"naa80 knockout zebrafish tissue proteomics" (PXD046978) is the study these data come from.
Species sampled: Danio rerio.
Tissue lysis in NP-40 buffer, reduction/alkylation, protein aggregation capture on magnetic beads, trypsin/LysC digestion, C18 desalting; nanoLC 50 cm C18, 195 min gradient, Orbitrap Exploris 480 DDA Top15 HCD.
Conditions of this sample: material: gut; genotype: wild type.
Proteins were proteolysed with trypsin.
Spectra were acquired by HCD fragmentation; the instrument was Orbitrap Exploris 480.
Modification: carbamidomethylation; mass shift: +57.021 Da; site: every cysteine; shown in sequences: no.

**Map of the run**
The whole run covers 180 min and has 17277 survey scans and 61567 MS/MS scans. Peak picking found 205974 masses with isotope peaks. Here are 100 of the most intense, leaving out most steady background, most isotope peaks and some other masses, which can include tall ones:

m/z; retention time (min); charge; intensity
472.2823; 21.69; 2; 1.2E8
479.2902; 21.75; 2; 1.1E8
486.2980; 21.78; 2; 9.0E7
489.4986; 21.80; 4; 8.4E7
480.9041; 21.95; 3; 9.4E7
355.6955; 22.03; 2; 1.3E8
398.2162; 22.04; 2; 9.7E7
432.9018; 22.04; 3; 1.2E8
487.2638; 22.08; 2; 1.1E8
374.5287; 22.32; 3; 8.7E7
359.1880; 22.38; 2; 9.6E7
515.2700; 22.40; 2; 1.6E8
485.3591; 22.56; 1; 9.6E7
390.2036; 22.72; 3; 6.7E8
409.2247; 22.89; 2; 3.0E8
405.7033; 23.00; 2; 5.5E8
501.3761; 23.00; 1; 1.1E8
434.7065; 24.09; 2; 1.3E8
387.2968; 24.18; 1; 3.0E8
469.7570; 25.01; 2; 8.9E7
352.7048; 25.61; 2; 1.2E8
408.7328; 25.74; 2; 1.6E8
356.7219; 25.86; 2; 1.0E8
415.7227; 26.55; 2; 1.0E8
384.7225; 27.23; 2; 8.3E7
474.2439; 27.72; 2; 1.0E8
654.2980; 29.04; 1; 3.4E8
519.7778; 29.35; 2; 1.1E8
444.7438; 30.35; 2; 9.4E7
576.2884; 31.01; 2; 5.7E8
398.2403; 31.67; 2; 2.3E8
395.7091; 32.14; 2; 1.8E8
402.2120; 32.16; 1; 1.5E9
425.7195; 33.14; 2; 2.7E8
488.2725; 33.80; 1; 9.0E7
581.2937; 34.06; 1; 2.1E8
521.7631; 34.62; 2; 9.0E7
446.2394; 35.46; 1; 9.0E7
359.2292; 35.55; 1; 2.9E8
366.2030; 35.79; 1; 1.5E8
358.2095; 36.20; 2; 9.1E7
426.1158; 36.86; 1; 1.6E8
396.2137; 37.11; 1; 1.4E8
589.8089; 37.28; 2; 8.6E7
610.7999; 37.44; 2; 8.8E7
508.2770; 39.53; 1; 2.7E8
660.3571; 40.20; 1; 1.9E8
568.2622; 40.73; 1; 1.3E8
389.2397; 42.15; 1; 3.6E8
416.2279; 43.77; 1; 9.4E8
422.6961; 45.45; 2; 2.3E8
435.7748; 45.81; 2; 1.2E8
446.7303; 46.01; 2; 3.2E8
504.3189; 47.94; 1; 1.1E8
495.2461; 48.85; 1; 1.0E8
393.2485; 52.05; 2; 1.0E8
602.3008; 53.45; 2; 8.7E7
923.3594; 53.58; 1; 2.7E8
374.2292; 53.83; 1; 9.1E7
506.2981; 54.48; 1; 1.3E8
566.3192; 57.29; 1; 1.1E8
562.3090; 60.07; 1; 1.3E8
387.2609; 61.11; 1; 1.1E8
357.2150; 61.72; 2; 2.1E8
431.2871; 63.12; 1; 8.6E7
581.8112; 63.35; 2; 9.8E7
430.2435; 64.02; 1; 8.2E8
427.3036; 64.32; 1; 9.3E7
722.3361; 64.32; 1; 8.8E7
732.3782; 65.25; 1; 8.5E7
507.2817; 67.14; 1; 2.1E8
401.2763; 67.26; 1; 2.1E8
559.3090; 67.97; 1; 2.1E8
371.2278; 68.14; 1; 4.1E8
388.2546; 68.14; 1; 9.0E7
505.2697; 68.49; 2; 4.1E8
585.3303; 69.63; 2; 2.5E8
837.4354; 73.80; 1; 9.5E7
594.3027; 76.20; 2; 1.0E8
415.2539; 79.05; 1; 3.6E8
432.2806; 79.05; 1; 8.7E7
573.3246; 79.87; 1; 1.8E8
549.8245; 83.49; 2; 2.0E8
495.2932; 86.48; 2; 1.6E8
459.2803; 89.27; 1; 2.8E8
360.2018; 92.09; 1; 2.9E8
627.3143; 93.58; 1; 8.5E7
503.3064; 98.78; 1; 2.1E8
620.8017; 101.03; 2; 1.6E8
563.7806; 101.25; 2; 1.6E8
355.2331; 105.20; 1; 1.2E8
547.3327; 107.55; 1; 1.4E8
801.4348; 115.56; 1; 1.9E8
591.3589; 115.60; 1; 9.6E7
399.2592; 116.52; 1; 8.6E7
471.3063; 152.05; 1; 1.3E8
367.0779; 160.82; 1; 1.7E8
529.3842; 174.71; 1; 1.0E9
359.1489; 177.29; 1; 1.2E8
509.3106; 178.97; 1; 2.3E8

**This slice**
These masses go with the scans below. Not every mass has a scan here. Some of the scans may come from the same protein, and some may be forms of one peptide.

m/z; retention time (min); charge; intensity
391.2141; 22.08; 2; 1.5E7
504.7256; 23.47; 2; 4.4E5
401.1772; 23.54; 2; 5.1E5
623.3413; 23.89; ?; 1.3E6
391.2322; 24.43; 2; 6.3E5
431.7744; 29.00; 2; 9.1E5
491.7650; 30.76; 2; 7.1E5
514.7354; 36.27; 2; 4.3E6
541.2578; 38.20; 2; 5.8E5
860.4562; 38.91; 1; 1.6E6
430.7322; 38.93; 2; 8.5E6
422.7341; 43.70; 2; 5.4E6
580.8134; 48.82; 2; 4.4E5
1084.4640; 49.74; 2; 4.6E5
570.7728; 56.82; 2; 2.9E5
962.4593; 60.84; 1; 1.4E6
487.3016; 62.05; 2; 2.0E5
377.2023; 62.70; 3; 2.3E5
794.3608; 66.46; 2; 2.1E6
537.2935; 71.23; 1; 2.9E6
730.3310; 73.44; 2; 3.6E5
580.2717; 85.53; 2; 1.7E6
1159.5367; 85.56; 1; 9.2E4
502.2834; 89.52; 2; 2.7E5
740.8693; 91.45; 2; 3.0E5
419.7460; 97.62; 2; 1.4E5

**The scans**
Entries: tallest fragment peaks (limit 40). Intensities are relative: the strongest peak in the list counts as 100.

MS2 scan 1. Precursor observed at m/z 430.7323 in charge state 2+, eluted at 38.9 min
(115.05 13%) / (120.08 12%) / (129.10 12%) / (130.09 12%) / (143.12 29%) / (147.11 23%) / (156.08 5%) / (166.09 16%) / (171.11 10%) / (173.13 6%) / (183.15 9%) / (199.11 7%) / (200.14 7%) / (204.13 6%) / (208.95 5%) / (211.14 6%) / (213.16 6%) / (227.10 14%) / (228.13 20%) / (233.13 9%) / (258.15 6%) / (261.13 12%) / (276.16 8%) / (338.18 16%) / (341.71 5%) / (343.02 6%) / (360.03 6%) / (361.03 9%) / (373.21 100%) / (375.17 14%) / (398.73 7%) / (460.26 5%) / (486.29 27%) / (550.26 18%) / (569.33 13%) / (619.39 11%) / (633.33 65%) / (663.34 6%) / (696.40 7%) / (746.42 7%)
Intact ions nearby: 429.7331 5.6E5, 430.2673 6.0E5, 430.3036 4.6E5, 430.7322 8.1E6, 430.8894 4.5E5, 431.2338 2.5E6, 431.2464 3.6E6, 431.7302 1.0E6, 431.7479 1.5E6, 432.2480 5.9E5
Rank 1: GGIM(ox)IPEK
Probability correct: 99%
Assigned peaks: 115.05 [b2], 129.10 [y1-H2O], 130.09 [y1-NH3], 143.12 [internal GI-CO], 147.11 [y1], 171.11 [internal GI], 183.15 [internal IP-CO], 199.11 [internal PE-CO], 200.14 [a3], 211.14 [internal IP], 227.10 [internal PE], 228.13 [b3], 233.13 [internal IM(ox)-CO], 258.15 [y2-H2O], 261.13 [internal IM(ox)], 276.16 [y2], 373.21 [y3], 375.17 [b4], 398.73 [precursor-CH4SO 2+], 486.29 [y4], 569.33 [y5-CH4SO], 633.33 [y5], 746.42 [y6]

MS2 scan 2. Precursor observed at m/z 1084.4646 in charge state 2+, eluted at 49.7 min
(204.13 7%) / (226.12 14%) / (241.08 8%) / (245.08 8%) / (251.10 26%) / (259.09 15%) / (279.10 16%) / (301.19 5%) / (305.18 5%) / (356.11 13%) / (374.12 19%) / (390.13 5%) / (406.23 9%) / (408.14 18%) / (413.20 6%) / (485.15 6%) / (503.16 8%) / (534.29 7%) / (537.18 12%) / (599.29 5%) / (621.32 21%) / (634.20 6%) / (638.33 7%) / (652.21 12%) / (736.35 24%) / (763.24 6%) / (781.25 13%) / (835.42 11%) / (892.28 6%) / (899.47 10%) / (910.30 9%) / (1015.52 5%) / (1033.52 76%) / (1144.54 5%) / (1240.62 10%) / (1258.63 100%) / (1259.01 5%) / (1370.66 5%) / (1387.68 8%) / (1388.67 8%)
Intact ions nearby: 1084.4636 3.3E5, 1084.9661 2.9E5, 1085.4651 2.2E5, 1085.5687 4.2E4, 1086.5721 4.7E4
Rank 1: DYEEDEEPQPTVDSGATTGK
Probability correct: 99%
Assigned peaks: 204.13 [y2], 226.12 [internal PQ], 241.08 [internal EE-H2O], 245.08 [internal ED], 251.10 [a2], 259.09 [internal EE], 279.10 [b2], 305.18 [y3], 356.11 [internal EED-H2O], 374.12 [internal EED], 390.13 [b3-H2O], 406.23 [y4], 408.14 [b3], 413.20 [internal PTVD], 503.16 [internal EEDE], 534.29 [y6], 537.18 [b4], 621.32 [y7], 634.20 [b5-H2O], 652.21 [b5], 736.35 [y8], 763.24 [b6-H2O], 781.25 [b6], 835.42 [y9], 892.28 [b7-H2O], 910.30 [b7], 1033.52 [y11], 1144.54 [y12-NH3], 1240.62 [y13-H2O], 1258.63 [y13], 1387.68 [y14]

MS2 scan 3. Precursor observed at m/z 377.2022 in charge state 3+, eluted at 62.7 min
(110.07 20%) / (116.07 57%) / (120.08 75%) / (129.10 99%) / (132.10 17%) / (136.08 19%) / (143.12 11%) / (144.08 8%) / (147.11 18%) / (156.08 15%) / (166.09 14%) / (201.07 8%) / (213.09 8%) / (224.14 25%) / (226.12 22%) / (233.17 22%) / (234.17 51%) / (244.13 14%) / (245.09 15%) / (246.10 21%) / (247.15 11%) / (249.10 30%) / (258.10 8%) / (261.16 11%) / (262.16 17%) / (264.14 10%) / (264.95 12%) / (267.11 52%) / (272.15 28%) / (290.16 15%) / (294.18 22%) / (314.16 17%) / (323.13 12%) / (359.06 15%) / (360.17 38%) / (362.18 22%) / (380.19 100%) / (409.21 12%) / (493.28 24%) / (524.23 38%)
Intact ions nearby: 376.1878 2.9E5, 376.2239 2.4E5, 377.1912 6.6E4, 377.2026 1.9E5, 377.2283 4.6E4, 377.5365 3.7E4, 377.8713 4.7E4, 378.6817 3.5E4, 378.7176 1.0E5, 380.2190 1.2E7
Rank 1: EHIILDDKF
Probability correct: 99%
Assigned peaks: 110.07 [immonium H], 120.08 [immonium F], 166.09 [y1], 244.13 [internal DK], 247.15 [b4 2+], 249.10 [b2-H2O], 267.11 [b2], 294.18 [y2], 362.18 [b3-H2O], 380.19 [b3], 409.21 [y3], 493.28 [b4], 524.23 [y4]

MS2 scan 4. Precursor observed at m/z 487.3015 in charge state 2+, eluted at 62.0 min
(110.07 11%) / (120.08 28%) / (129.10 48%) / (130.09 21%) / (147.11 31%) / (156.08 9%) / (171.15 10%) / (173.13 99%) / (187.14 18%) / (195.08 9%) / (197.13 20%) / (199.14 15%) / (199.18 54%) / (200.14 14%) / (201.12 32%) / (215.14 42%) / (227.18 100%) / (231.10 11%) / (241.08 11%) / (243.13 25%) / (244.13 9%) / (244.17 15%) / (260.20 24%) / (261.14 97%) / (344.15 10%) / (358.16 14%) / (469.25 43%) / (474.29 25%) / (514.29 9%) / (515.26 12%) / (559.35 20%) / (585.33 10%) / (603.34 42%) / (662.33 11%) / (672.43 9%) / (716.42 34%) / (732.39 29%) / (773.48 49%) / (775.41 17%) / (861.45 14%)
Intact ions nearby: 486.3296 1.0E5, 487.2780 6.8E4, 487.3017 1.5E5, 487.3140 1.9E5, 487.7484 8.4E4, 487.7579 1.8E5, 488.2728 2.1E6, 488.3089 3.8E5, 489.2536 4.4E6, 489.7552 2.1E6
Rank 1: TVTIVEAIK
Probability correct: 99%
Assigned peaks: 129.10 [y1-H2O], 130.09 [y1-NH3], 147.11 [y1], 173.13 [a2], 201.12 [b2], 260.20 [y2], 559.35 [y5], 672.43 [y6], 773.48 [y7]

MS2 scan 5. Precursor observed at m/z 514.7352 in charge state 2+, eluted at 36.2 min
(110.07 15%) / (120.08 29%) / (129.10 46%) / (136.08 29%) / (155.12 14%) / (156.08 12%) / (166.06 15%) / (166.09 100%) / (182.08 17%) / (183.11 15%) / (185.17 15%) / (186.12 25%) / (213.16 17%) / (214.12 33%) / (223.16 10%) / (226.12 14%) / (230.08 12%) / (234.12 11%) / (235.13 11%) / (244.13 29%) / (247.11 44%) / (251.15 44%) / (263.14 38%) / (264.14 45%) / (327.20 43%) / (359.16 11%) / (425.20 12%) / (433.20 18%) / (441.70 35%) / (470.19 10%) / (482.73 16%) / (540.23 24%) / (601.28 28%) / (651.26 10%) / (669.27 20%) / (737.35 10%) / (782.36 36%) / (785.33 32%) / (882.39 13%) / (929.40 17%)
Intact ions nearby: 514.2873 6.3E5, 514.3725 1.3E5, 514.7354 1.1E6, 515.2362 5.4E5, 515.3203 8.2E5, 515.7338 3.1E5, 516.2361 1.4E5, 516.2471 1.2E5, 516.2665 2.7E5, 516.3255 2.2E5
Rank 1: VM(ox)LEDKDY
Probability correct: 99%
Assigned peaks: 136.08 [immonium Y], 182.08 [y1], 183.11 [b2-CH4SO], 247.11 [b2], 359.16 [internal DKD], 425.20 [y3], 482.73 [precursor-CH4SO 2+], 540.23 [y4], 651.26 [y5-H2O], 669.27 [y5], 782.36 [y6], 929.40 [y7]

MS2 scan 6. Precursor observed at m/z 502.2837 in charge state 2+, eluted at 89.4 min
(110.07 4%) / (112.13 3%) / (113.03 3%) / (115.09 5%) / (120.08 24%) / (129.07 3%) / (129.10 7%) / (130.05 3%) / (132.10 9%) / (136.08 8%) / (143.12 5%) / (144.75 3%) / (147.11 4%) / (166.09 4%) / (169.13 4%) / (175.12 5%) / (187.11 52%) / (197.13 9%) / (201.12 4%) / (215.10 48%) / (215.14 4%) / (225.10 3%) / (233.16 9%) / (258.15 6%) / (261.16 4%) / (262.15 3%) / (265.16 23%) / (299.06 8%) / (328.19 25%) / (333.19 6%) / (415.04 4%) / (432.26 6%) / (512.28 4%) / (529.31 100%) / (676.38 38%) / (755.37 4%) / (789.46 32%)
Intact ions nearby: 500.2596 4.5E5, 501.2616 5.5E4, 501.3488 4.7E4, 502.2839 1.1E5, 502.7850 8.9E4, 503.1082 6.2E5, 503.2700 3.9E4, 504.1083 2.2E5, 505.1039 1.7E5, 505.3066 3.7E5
Rank 1: DVLFPVASR
Probability correct: 99%
Assigned peaks: 120.08 [immonium F], 169.13 [internal PV-CO], 175.12 [y1], 187.11 [a2], 197.13 [internal PV], 215.10 [b2], 233.16 [internal LF-CO], 258.15 [internal VAS], 261.16 [internal LF], 262.15 [y2], 265.16 [y5 2+], 328.19 [b3], 333.19 [y3], 432.26 [y4], 512.28 [y5-NH3], 529.31 [y5], 676.38 [y6], 789.46 [y7]

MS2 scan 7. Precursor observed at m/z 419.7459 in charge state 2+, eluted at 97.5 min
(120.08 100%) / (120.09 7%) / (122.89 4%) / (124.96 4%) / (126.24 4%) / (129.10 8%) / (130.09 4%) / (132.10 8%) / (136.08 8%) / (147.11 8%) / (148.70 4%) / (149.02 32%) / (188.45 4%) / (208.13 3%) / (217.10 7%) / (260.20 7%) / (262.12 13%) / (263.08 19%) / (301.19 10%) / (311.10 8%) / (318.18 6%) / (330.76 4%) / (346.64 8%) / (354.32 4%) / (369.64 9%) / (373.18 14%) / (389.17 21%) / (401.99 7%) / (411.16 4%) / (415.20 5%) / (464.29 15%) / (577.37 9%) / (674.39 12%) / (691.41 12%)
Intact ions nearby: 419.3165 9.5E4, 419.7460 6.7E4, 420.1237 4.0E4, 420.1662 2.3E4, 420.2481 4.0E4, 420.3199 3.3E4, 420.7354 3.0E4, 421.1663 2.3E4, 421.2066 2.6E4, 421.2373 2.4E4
Rank 1: FNIGFLK
Probability correct: 98%
Assigned peaks: 120.08 [immonium F], 129.10 [y1-H2O], 130.09 [y1-NH3], 147.11 [y1], 260.20 [y2], 262.12 [b2], 318.18 [internal IGF], 415.20 [b4-NH3], 464.29 [y4], 577.37 [y5], 674.39 [y6-NH3], 691.41 [y6]

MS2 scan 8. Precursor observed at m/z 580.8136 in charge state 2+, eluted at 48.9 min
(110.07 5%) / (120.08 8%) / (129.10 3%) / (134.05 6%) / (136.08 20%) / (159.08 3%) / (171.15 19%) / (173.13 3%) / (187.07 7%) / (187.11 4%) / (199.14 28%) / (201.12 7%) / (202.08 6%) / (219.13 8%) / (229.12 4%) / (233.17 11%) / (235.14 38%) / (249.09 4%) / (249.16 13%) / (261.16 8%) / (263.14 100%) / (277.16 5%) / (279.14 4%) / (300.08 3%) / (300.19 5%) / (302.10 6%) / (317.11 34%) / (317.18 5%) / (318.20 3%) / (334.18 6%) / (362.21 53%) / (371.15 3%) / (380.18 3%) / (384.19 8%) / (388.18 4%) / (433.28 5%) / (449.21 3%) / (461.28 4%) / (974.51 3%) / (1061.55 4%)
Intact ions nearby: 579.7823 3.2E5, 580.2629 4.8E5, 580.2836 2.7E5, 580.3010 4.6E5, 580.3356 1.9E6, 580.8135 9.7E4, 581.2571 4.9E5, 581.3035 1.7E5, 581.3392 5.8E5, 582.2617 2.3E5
Rank 1: VSGSQIVDIDK
Probability correct: 35%
Lower-ranked matches: another sequence or form 65%
Assigned peaks: 129.10 [y1-H2O], 187.11 [b2], 974.51 [y9], 1061.55 [y10]

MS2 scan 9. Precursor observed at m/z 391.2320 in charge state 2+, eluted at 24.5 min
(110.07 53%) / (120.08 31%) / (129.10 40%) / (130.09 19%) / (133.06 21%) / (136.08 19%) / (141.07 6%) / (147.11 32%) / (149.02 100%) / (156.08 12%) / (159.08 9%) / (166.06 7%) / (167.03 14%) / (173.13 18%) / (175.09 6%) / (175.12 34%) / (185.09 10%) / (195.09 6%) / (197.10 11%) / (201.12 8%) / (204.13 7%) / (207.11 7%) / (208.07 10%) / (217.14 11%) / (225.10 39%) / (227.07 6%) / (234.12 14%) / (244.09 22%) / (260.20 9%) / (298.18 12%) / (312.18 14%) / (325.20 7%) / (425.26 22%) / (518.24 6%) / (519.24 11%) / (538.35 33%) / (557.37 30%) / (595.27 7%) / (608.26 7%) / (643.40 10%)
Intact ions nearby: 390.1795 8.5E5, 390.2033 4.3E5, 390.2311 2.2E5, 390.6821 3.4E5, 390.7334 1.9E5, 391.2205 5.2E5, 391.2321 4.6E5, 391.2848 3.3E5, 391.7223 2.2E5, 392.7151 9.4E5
Rank 1: SHPSILK
Probability correct: 90%
Assigned peaks: 110.07 [immonium H], 129.10 [y1-H2O], 130.09 [y1-NH3], 147.11 [y1], 197.10 [a2], 225.10 [b2], 260.20 [y2], 298.18 [internal PSI], 557.37 [y5]

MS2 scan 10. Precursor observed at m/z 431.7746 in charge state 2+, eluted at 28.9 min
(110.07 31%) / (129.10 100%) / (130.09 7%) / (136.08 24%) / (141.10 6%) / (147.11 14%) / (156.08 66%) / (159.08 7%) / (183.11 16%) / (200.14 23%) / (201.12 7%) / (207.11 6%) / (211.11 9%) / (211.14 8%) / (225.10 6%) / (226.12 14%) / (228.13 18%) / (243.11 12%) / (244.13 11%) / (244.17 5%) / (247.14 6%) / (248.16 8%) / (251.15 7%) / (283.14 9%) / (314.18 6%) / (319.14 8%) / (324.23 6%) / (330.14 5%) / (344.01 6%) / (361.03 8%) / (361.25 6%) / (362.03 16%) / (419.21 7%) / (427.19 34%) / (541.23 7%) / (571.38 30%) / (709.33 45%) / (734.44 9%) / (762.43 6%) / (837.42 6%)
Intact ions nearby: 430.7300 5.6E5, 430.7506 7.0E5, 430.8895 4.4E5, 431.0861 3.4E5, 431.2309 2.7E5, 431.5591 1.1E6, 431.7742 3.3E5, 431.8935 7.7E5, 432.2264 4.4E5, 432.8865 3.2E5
Rank 1: KYPIITK
Probability correct: 85%
Lower-ranked matches: another sequence or form 15%
Assigned peaks: 129.10 [y1-H2O], 130.09 [y1-NH3], 136.08 [immonium Y], 147.11 [y1], 248.16 [y2], 361.25 [y3], 571.38 [y5], 734.44 [y6]

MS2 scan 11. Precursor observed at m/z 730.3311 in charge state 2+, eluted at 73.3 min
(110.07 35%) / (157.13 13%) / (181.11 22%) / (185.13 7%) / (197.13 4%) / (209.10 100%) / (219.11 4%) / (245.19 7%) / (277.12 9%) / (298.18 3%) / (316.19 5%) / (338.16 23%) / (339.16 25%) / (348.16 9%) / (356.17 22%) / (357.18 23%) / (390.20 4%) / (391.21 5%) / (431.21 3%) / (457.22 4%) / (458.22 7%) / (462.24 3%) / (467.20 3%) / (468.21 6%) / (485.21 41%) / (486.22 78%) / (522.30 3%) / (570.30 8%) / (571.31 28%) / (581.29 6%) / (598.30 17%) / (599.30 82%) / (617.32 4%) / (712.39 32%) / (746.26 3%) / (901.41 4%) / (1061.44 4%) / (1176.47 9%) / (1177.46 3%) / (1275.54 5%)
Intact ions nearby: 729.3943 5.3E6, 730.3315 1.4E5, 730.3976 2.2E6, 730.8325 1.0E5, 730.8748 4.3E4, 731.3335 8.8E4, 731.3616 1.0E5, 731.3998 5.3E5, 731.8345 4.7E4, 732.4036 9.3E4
Rank 1: AIVDCGFEHPSEV
Probability correct: 90%
Assigned peaks: 110.07 [immonium H], 157.13 [a2], 185.13 [b2], 431.21 [y4], 901.41 [y8], 1061.44 [y9], 1176.47 [y10], 1275.54 [y11]

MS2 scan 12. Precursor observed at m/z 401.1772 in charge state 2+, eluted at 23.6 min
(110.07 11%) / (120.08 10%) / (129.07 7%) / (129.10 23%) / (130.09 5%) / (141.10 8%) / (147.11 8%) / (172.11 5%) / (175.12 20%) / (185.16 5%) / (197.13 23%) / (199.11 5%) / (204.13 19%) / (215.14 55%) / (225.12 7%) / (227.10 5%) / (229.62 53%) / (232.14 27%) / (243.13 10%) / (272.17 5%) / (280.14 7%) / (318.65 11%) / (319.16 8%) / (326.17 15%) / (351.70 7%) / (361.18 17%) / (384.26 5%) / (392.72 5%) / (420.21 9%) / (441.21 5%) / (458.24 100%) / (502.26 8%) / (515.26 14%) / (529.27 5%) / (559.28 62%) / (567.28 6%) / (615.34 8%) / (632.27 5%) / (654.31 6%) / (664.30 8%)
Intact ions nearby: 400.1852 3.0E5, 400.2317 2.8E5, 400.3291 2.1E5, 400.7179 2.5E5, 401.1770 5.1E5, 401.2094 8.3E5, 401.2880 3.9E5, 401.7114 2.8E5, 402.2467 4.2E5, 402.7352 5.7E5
Rank 1: M(ox)SFTDGK
Probability correct: 90%
Assigned peaks: 120.08 [immonium F], 129.10 [y1-H2O], 130.09 [y1-NH3], 147.11 [y1], 204.13 [y2], 318.65 [y6-H2O 2+], 319.16 [y3], 420.21 [y4], 567.28 [y5], 654.31 [y6]

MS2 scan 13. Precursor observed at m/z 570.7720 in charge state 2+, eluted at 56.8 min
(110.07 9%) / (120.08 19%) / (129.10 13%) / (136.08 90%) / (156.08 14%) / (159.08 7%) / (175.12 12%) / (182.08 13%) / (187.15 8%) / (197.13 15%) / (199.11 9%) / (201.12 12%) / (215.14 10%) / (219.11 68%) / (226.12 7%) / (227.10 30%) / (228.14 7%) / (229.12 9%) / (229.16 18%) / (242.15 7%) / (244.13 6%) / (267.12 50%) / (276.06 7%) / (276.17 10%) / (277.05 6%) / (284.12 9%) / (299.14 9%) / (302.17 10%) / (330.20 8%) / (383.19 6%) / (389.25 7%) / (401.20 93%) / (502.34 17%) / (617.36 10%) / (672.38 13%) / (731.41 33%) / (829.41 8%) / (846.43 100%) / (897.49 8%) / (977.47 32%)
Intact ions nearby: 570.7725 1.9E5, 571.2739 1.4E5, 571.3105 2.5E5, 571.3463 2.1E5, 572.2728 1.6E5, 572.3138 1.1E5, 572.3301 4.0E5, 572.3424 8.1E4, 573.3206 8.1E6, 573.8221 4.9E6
Rank 1: YMDNDLITR
Probability correct: 99%
Assigned peaks: 136.08 [immonium Y], 175.12 [y1], 187.15 [internal IT-CO], 197.13 [internal IT-H2O], 201.12 [internal DL-CO], 215.14 [internal IT], 229.12 [internal DL], 267.12 [a2], 276.17 [y2], 389.25 [y3], 502.34 [y4], 617.36 [y5], 731.41 [y6], 829.41 [y7-NH3], 846.43 [y7], 977.47 [y8]

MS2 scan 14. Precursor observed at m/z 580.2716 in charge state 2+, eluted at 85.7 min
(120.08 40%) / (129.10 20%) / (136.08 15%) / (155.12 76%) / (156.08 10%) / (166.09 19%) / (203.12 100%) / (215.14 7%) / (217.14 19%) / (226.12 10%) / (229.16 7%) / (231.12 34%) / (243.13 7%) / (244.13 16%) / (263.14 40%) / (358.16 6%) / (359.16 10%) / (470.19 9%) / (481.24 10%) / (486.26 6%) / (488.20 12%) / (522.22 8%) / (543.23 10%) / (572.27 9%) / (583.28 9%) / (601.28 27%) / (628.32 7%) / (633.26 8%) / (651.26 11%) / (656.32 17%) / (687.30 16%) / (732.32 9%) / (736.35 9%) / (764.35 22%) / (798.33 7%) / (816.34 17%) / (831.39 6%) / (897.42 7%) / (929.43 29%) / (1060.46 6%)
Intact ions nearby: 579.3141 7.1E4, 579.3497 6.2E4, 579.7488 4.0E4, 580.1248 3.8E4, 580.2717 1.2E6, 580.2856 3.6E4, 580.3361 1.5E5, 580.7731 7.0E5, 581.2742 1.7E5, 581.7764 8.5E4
Rank 1: VMLEDKDYF
Probability correct: 99%
Assigned peaks: 120.08 [immonium F], 136.08 [immonium Y], 166.09 [y1], 203.12 [a2], 215.14 [internal LE-CO], 231.12 [b2], 243.13 [internal LE], 244.13 [internal DK], 358.16 [internal LED], 359.16 [internal DKD], 486.26 [internal LEDK], 488.20 [internal EDKD], 522.22 [y8-NH3 2+], 572.27 [y4], 687.30 [y5], 798.33 [y6-H2O], 816.34 [y6], 831.39 [b7], 929.43 [y7], 1060.46 [y8]

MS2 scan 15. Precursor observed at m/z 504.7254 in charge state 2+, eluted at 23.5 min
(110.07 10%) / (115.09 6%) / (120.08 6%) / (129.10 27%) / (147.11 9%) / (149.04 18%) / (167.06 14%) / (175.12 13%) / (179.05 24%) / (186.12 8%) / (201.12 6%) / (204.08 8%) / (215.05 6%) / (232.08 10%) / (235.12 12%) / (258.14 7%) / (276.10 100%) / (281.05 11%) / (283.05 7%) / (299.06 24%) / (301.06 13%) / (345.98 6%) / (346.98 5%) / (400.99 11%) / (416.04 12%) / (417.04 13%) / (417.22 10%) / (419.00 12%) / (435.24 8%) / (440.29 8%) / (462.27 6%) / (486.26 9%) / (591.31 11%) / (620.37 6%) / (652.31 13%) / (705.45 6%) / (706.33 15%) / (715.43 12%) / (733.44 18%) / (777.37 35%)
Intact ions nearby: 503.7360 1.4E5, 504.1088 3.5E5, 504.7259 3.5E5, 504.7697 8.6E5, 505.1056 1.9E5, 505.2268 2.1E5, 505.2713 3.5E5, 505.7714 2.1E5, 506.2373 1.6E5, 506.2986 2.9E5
Rank 1: ACADEISSR
Probability correct: 95%
Assigned peaks: 175.12 [y1], 204.08 [a2], 232.08 [b2], 462.27 [y4], 591.31 [y5], 706.33 [y6], 777.37 [y7]

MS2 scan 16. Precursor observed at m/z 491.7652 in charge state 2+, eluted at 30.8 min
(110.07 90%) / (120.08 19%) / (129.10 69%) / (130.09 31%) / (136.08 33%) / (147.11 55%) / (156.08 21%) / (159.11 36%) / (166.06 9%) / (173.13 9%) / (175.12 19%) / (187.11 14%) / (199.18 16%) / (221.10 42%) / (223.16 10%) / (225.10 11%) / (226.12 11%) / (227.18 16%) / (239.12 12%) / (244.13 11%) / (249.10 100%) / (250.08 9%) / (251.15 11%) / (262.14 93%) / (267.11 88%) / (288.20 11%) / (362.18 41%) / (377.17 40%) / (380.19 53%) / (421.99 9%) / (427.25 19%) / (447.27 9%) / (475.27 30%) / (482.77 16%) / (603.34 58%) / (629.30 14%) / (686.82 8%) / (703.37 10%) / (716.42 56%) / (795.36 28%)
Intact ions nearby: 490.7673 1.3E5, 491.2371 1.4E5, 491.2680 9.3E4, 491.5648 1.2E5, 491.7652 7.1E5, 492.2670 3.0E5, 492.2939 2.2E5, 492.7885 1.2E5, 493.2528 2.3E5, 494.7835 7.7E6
Against scan 3, the neutral mass is about 147.07 Da lighter. Recurring here: that scan's b2 and b3. Shifted by that mass: scan 3's y2 to 147.11 (y1 here), y3 to 262.14 (y2 here), y4 to 377.17 (y3 here).
Rank 1: EHIILDDK
Probability correct: 99%
Assigned peaks: 110.07 [immonium H], 129.10 [y1-H2O], 130.09 [y1-NH3], 147.11 [y1], 199.18 [internal II-CO], 223.16 [internal HI-CO], 227.18 [internal II], 239.12 [a2], 244.13 [y2-H2O], 249.10 [b2-H2O], 251.15 [internal HI], 262.14 [y2], 267.11 [b2], 362.18 [b3-H2O], 377.17 [y3], 380.19 [b3], 427.25 [y7 2+], 475.27 [b4-H2O], 603.34 [y5], 703.37 [b6-H2O], 716.42 [y6]

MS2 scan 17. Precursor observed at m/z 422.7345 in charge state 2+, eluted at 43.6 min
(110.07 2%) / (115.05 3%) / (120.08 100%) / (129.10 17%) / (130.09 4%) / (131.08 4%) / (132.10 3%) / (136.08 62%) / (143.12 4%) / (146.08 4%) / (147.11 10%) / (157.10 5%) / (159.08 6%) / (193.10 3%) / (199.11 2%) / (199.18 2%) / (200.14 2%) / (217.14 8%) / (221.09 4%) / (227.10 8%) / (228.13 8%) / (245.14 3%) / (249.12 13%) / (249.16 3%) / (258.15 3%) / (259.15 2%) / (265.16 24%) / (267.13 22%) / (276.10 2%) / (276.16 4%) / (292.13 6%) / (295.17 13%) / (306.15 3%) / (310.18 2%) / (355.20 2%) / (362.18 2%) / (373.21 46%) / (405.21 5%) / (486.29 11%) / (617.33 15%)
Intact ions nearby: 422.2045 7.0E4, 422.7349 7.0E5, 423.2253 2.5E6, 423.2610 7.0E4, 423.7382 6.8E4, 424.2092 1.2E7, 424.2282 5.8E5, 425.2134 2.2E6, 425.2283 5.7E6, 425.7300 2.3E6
Relative to scan 1, the neutral mass is about 16.00 Da lighter. Recurring here: that scan's b2, b3, y1, y2, y3 and y4. Moved by the same mass: that scan's y5 to 617.33.
Rank 1: GGIMIPEK
Probability correct: 99%
Assigned peaks: 115.05 [b2], 129.10 [y1-H2O], 130.09 [y1-NH3], 147.11 [y1], 200.14 [a3], 228.13 [b3], 258.15 [y2-H2O], 276.16 [y2], 355.20 [y3-H2O], 373.21 [y3], 486.29 [y4], 617.33 [y5]

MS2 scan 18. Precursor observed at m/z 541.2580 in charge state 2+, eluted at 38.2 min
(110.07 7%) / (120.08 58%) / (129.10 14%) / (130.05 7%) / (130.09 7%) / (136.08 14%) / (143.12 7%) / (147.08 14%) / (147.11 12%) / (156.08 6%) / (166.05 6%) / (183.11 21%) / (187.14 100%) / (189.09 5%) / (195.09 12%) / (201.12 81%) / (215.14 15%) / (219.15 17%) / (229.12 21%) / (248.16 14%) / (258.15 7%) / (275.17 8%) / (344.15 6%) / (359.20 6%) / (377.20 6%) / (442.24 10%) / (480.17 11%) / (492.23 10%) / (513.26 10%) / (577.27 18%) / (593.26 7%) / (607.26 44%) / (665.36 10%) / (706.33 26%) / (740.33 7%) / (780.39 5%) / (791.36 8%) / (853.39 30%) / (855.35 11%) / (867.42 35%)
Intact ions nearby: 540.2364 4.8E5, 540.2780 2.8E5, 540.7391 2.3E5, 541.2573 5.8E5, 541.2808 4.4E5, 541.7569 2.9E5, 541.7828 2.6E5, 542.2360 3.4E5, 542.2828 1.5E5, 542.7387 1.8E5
Rank 1: EVFVDDETK
Probability correct: 99%
Assigned peaks: 120.08 [immonium F], 129.10 [y1-H2O], 130.09 [y1-NH3], 147.11 [y1], 201.12 [a2], 229.12 [b2], 248.16 [y2], 359.20 [y3-H2O], 377.20 [y3], 492.23 [y4], 607.26 [y5], 706.33 [y6], 853.39 [y7]

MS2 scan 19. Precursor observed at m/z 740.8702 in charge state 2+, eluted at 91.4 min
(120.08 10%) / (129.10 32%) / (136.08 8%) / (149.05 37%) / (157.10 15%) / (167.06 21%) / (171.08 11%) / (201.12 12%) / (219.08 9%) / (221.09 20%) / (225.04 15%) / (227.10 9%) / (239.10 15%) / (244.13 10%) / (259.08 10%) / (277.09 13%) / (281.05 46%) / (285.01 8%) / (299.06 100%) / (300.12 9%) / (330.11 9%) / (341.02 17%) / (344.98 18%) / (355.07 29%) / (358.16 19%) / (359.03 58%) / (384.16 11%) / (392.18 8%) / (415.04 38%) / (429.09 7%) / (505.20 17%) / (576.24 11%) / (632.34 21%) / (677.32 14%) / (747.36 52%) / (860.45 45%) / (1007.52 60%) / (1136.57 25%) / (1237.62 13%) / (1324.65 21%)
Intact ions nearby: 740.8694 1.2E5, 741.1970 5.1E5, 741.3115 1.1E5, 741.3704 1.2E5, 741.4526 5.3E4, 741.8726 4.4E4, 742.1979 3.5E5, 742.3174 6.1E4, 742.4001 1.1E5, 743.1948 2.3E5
Rank 1: GVSTEFIDQELSR
Probability correct: 99%
Assigned peaks: 120.08 [immonium F], 129.10 [a2], 157.10 [b2], 244.13 [b3], 632.34 [y5], 747.36 [y6], 860.45 [y7], 1007.52 [y8], 1136.57 [y9], 1237.62 [y10], 1324.65 [y11]

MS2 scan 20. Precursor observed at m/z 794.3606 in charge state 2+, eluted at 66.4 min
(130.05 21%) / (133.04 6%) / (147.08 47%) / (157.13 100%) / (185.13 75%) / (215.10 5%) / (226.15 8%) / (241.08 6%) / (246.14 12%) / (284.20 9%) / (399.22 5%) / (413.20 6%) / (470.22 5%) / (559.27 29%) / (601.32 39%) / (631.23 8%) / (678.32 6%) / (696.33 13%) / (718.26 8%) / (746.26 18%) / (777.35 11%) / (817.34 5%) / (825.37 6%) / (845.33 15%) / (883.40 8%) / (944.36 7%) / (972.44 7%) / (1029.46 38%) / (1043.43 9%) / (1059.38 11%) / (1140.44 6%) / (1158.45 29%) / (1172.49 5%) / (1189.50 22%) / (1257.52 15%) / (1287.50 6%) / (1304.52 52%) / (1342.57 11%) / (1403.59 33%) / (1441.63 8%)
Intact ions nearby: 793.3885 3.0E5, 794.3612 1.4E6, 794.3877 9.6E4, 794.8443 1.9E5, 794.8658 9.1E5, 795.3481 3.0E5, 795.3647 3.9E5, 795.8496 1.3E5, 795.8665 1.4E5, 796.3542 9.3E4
Relative to scan 11, this peptide measures about 128.06 Da heavier. Recurring here: scan 11's b2. Moved by the same mass: that scan's y4 to 559.27 (y5 here), y9 to 1189.50 (y10 here), y10 to 1304.52 (y11 here), y11 to 1403.59 (y12 here).
Rank 1: AIVDCGFEHPSEVQ
Probability correct: 99%
Assigned peaks: 130.05 [y1-NH3], 133.04 [immonium C(cam)], 147.08 [y1], 157.13 [a2], 185.13 [b2], 215.10 [internal VD], 246.14 [y2], 284.20 [b3], 399.22 [b4], 413.20 [internal PSEV], 559.27 [y5], 678.32 [y6-H2O], 696.33 [y6], 825.37 [y7], 972.44 [y8], 1189.50 [y10], 1287.50 [y11-NH3], 1304.52 [y11], 1342.57 [b12], 1403.59 [y12], 1441.63 [b13]

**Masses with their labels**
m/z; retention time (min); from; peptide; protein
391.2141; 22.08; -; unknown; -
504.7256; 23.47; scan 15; ACADEISSR; mov10b.1
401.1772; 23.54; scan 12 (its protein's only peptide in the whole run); M(ox)SFTDGK; spcs2 (rests on one peptide)
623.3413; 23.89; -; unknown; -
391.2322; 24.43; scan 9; SHPSILK; mov10b.1
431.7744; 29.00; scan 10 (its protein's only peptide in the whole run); KYPIITK; pxmp2 (rests on one peptide)
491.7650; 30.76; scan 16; EHIILDDK; mov10b.1
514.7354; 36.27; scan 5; VM(ox)LEDKDY; hspe1
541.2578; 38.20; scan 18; EVFVDDETK; ddx39aa
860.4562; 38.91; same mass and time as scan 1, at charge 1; GGIM(ox)IPEK; hspe1
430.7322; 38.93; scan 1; GGIM(ox)IPEK; hspe1
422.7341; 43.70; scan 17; GGIMIPEK; hspe1
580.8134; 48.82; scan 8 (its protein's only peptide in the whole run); VSGSQIVDIDK (only a guess); gabarapl2, if the peptide is right (rests on one peptide)
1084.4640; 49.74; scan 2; DYEEDEEPQPTVDSGATTGK; ddx39aa
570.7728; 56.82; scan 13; YMDNDLITR; psmd6
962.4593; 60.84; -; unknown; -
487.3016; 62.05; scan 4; TVTIVEAIK; mov10b.1 (or a close relative)
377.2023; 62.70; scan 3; EHIILDDKF; mov10b.1
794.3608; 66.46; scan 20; AIVDCGFEHPSEVQ; ddx39aa
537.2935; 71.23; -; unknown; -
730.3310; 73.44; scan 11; AIVDCGFEHPSEV; ddx39aa
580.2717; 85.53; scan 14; VMLEDKDYF; hspe1
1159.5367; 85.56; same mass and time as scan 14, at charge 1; VMLEDKDYF; hspe1
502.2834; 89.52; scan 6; DVLFPVASR; mov10b.1
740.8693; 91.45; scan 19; GVSTEFIDQELSR; psmd6
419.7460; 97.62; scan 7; FNIGFLK; mov10b.1 (or a close relative)

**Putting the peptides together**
- Scans 1, 5, 14 and 17: 3 peptides of 10 kDa heat shock protein, mitochondrial (hspe1, Q6IQI7). These scans cover residues 27-34 and 79-87 of its 100 residues.
- Scans 2, 11, 18 and 20: 4 peptides of RNA helicase (ddx39aa, A2AWA1). These scans cover residues 12-31, 58-71 and 247-255 of its 427 residues.
- Scans 3, 4, 6, 7, 9, 15 and 16: 7 peptides of Putative helicase mov-10-B.1 (mov10b.1, Q1LXK4). These scans cover residues 498-506, 557-565, 756-762, 775-783 and 907-921 of its 1013 residues. 2 of the peptides could also come from a close relative.
- Scans 13 and 19: 2 peptides of 26S proteasome non-ATPase regulatory subunit 6 (psmd6, Q7ZWE5). These scans cover residues 148-156 and 321-333 of its 386 residues.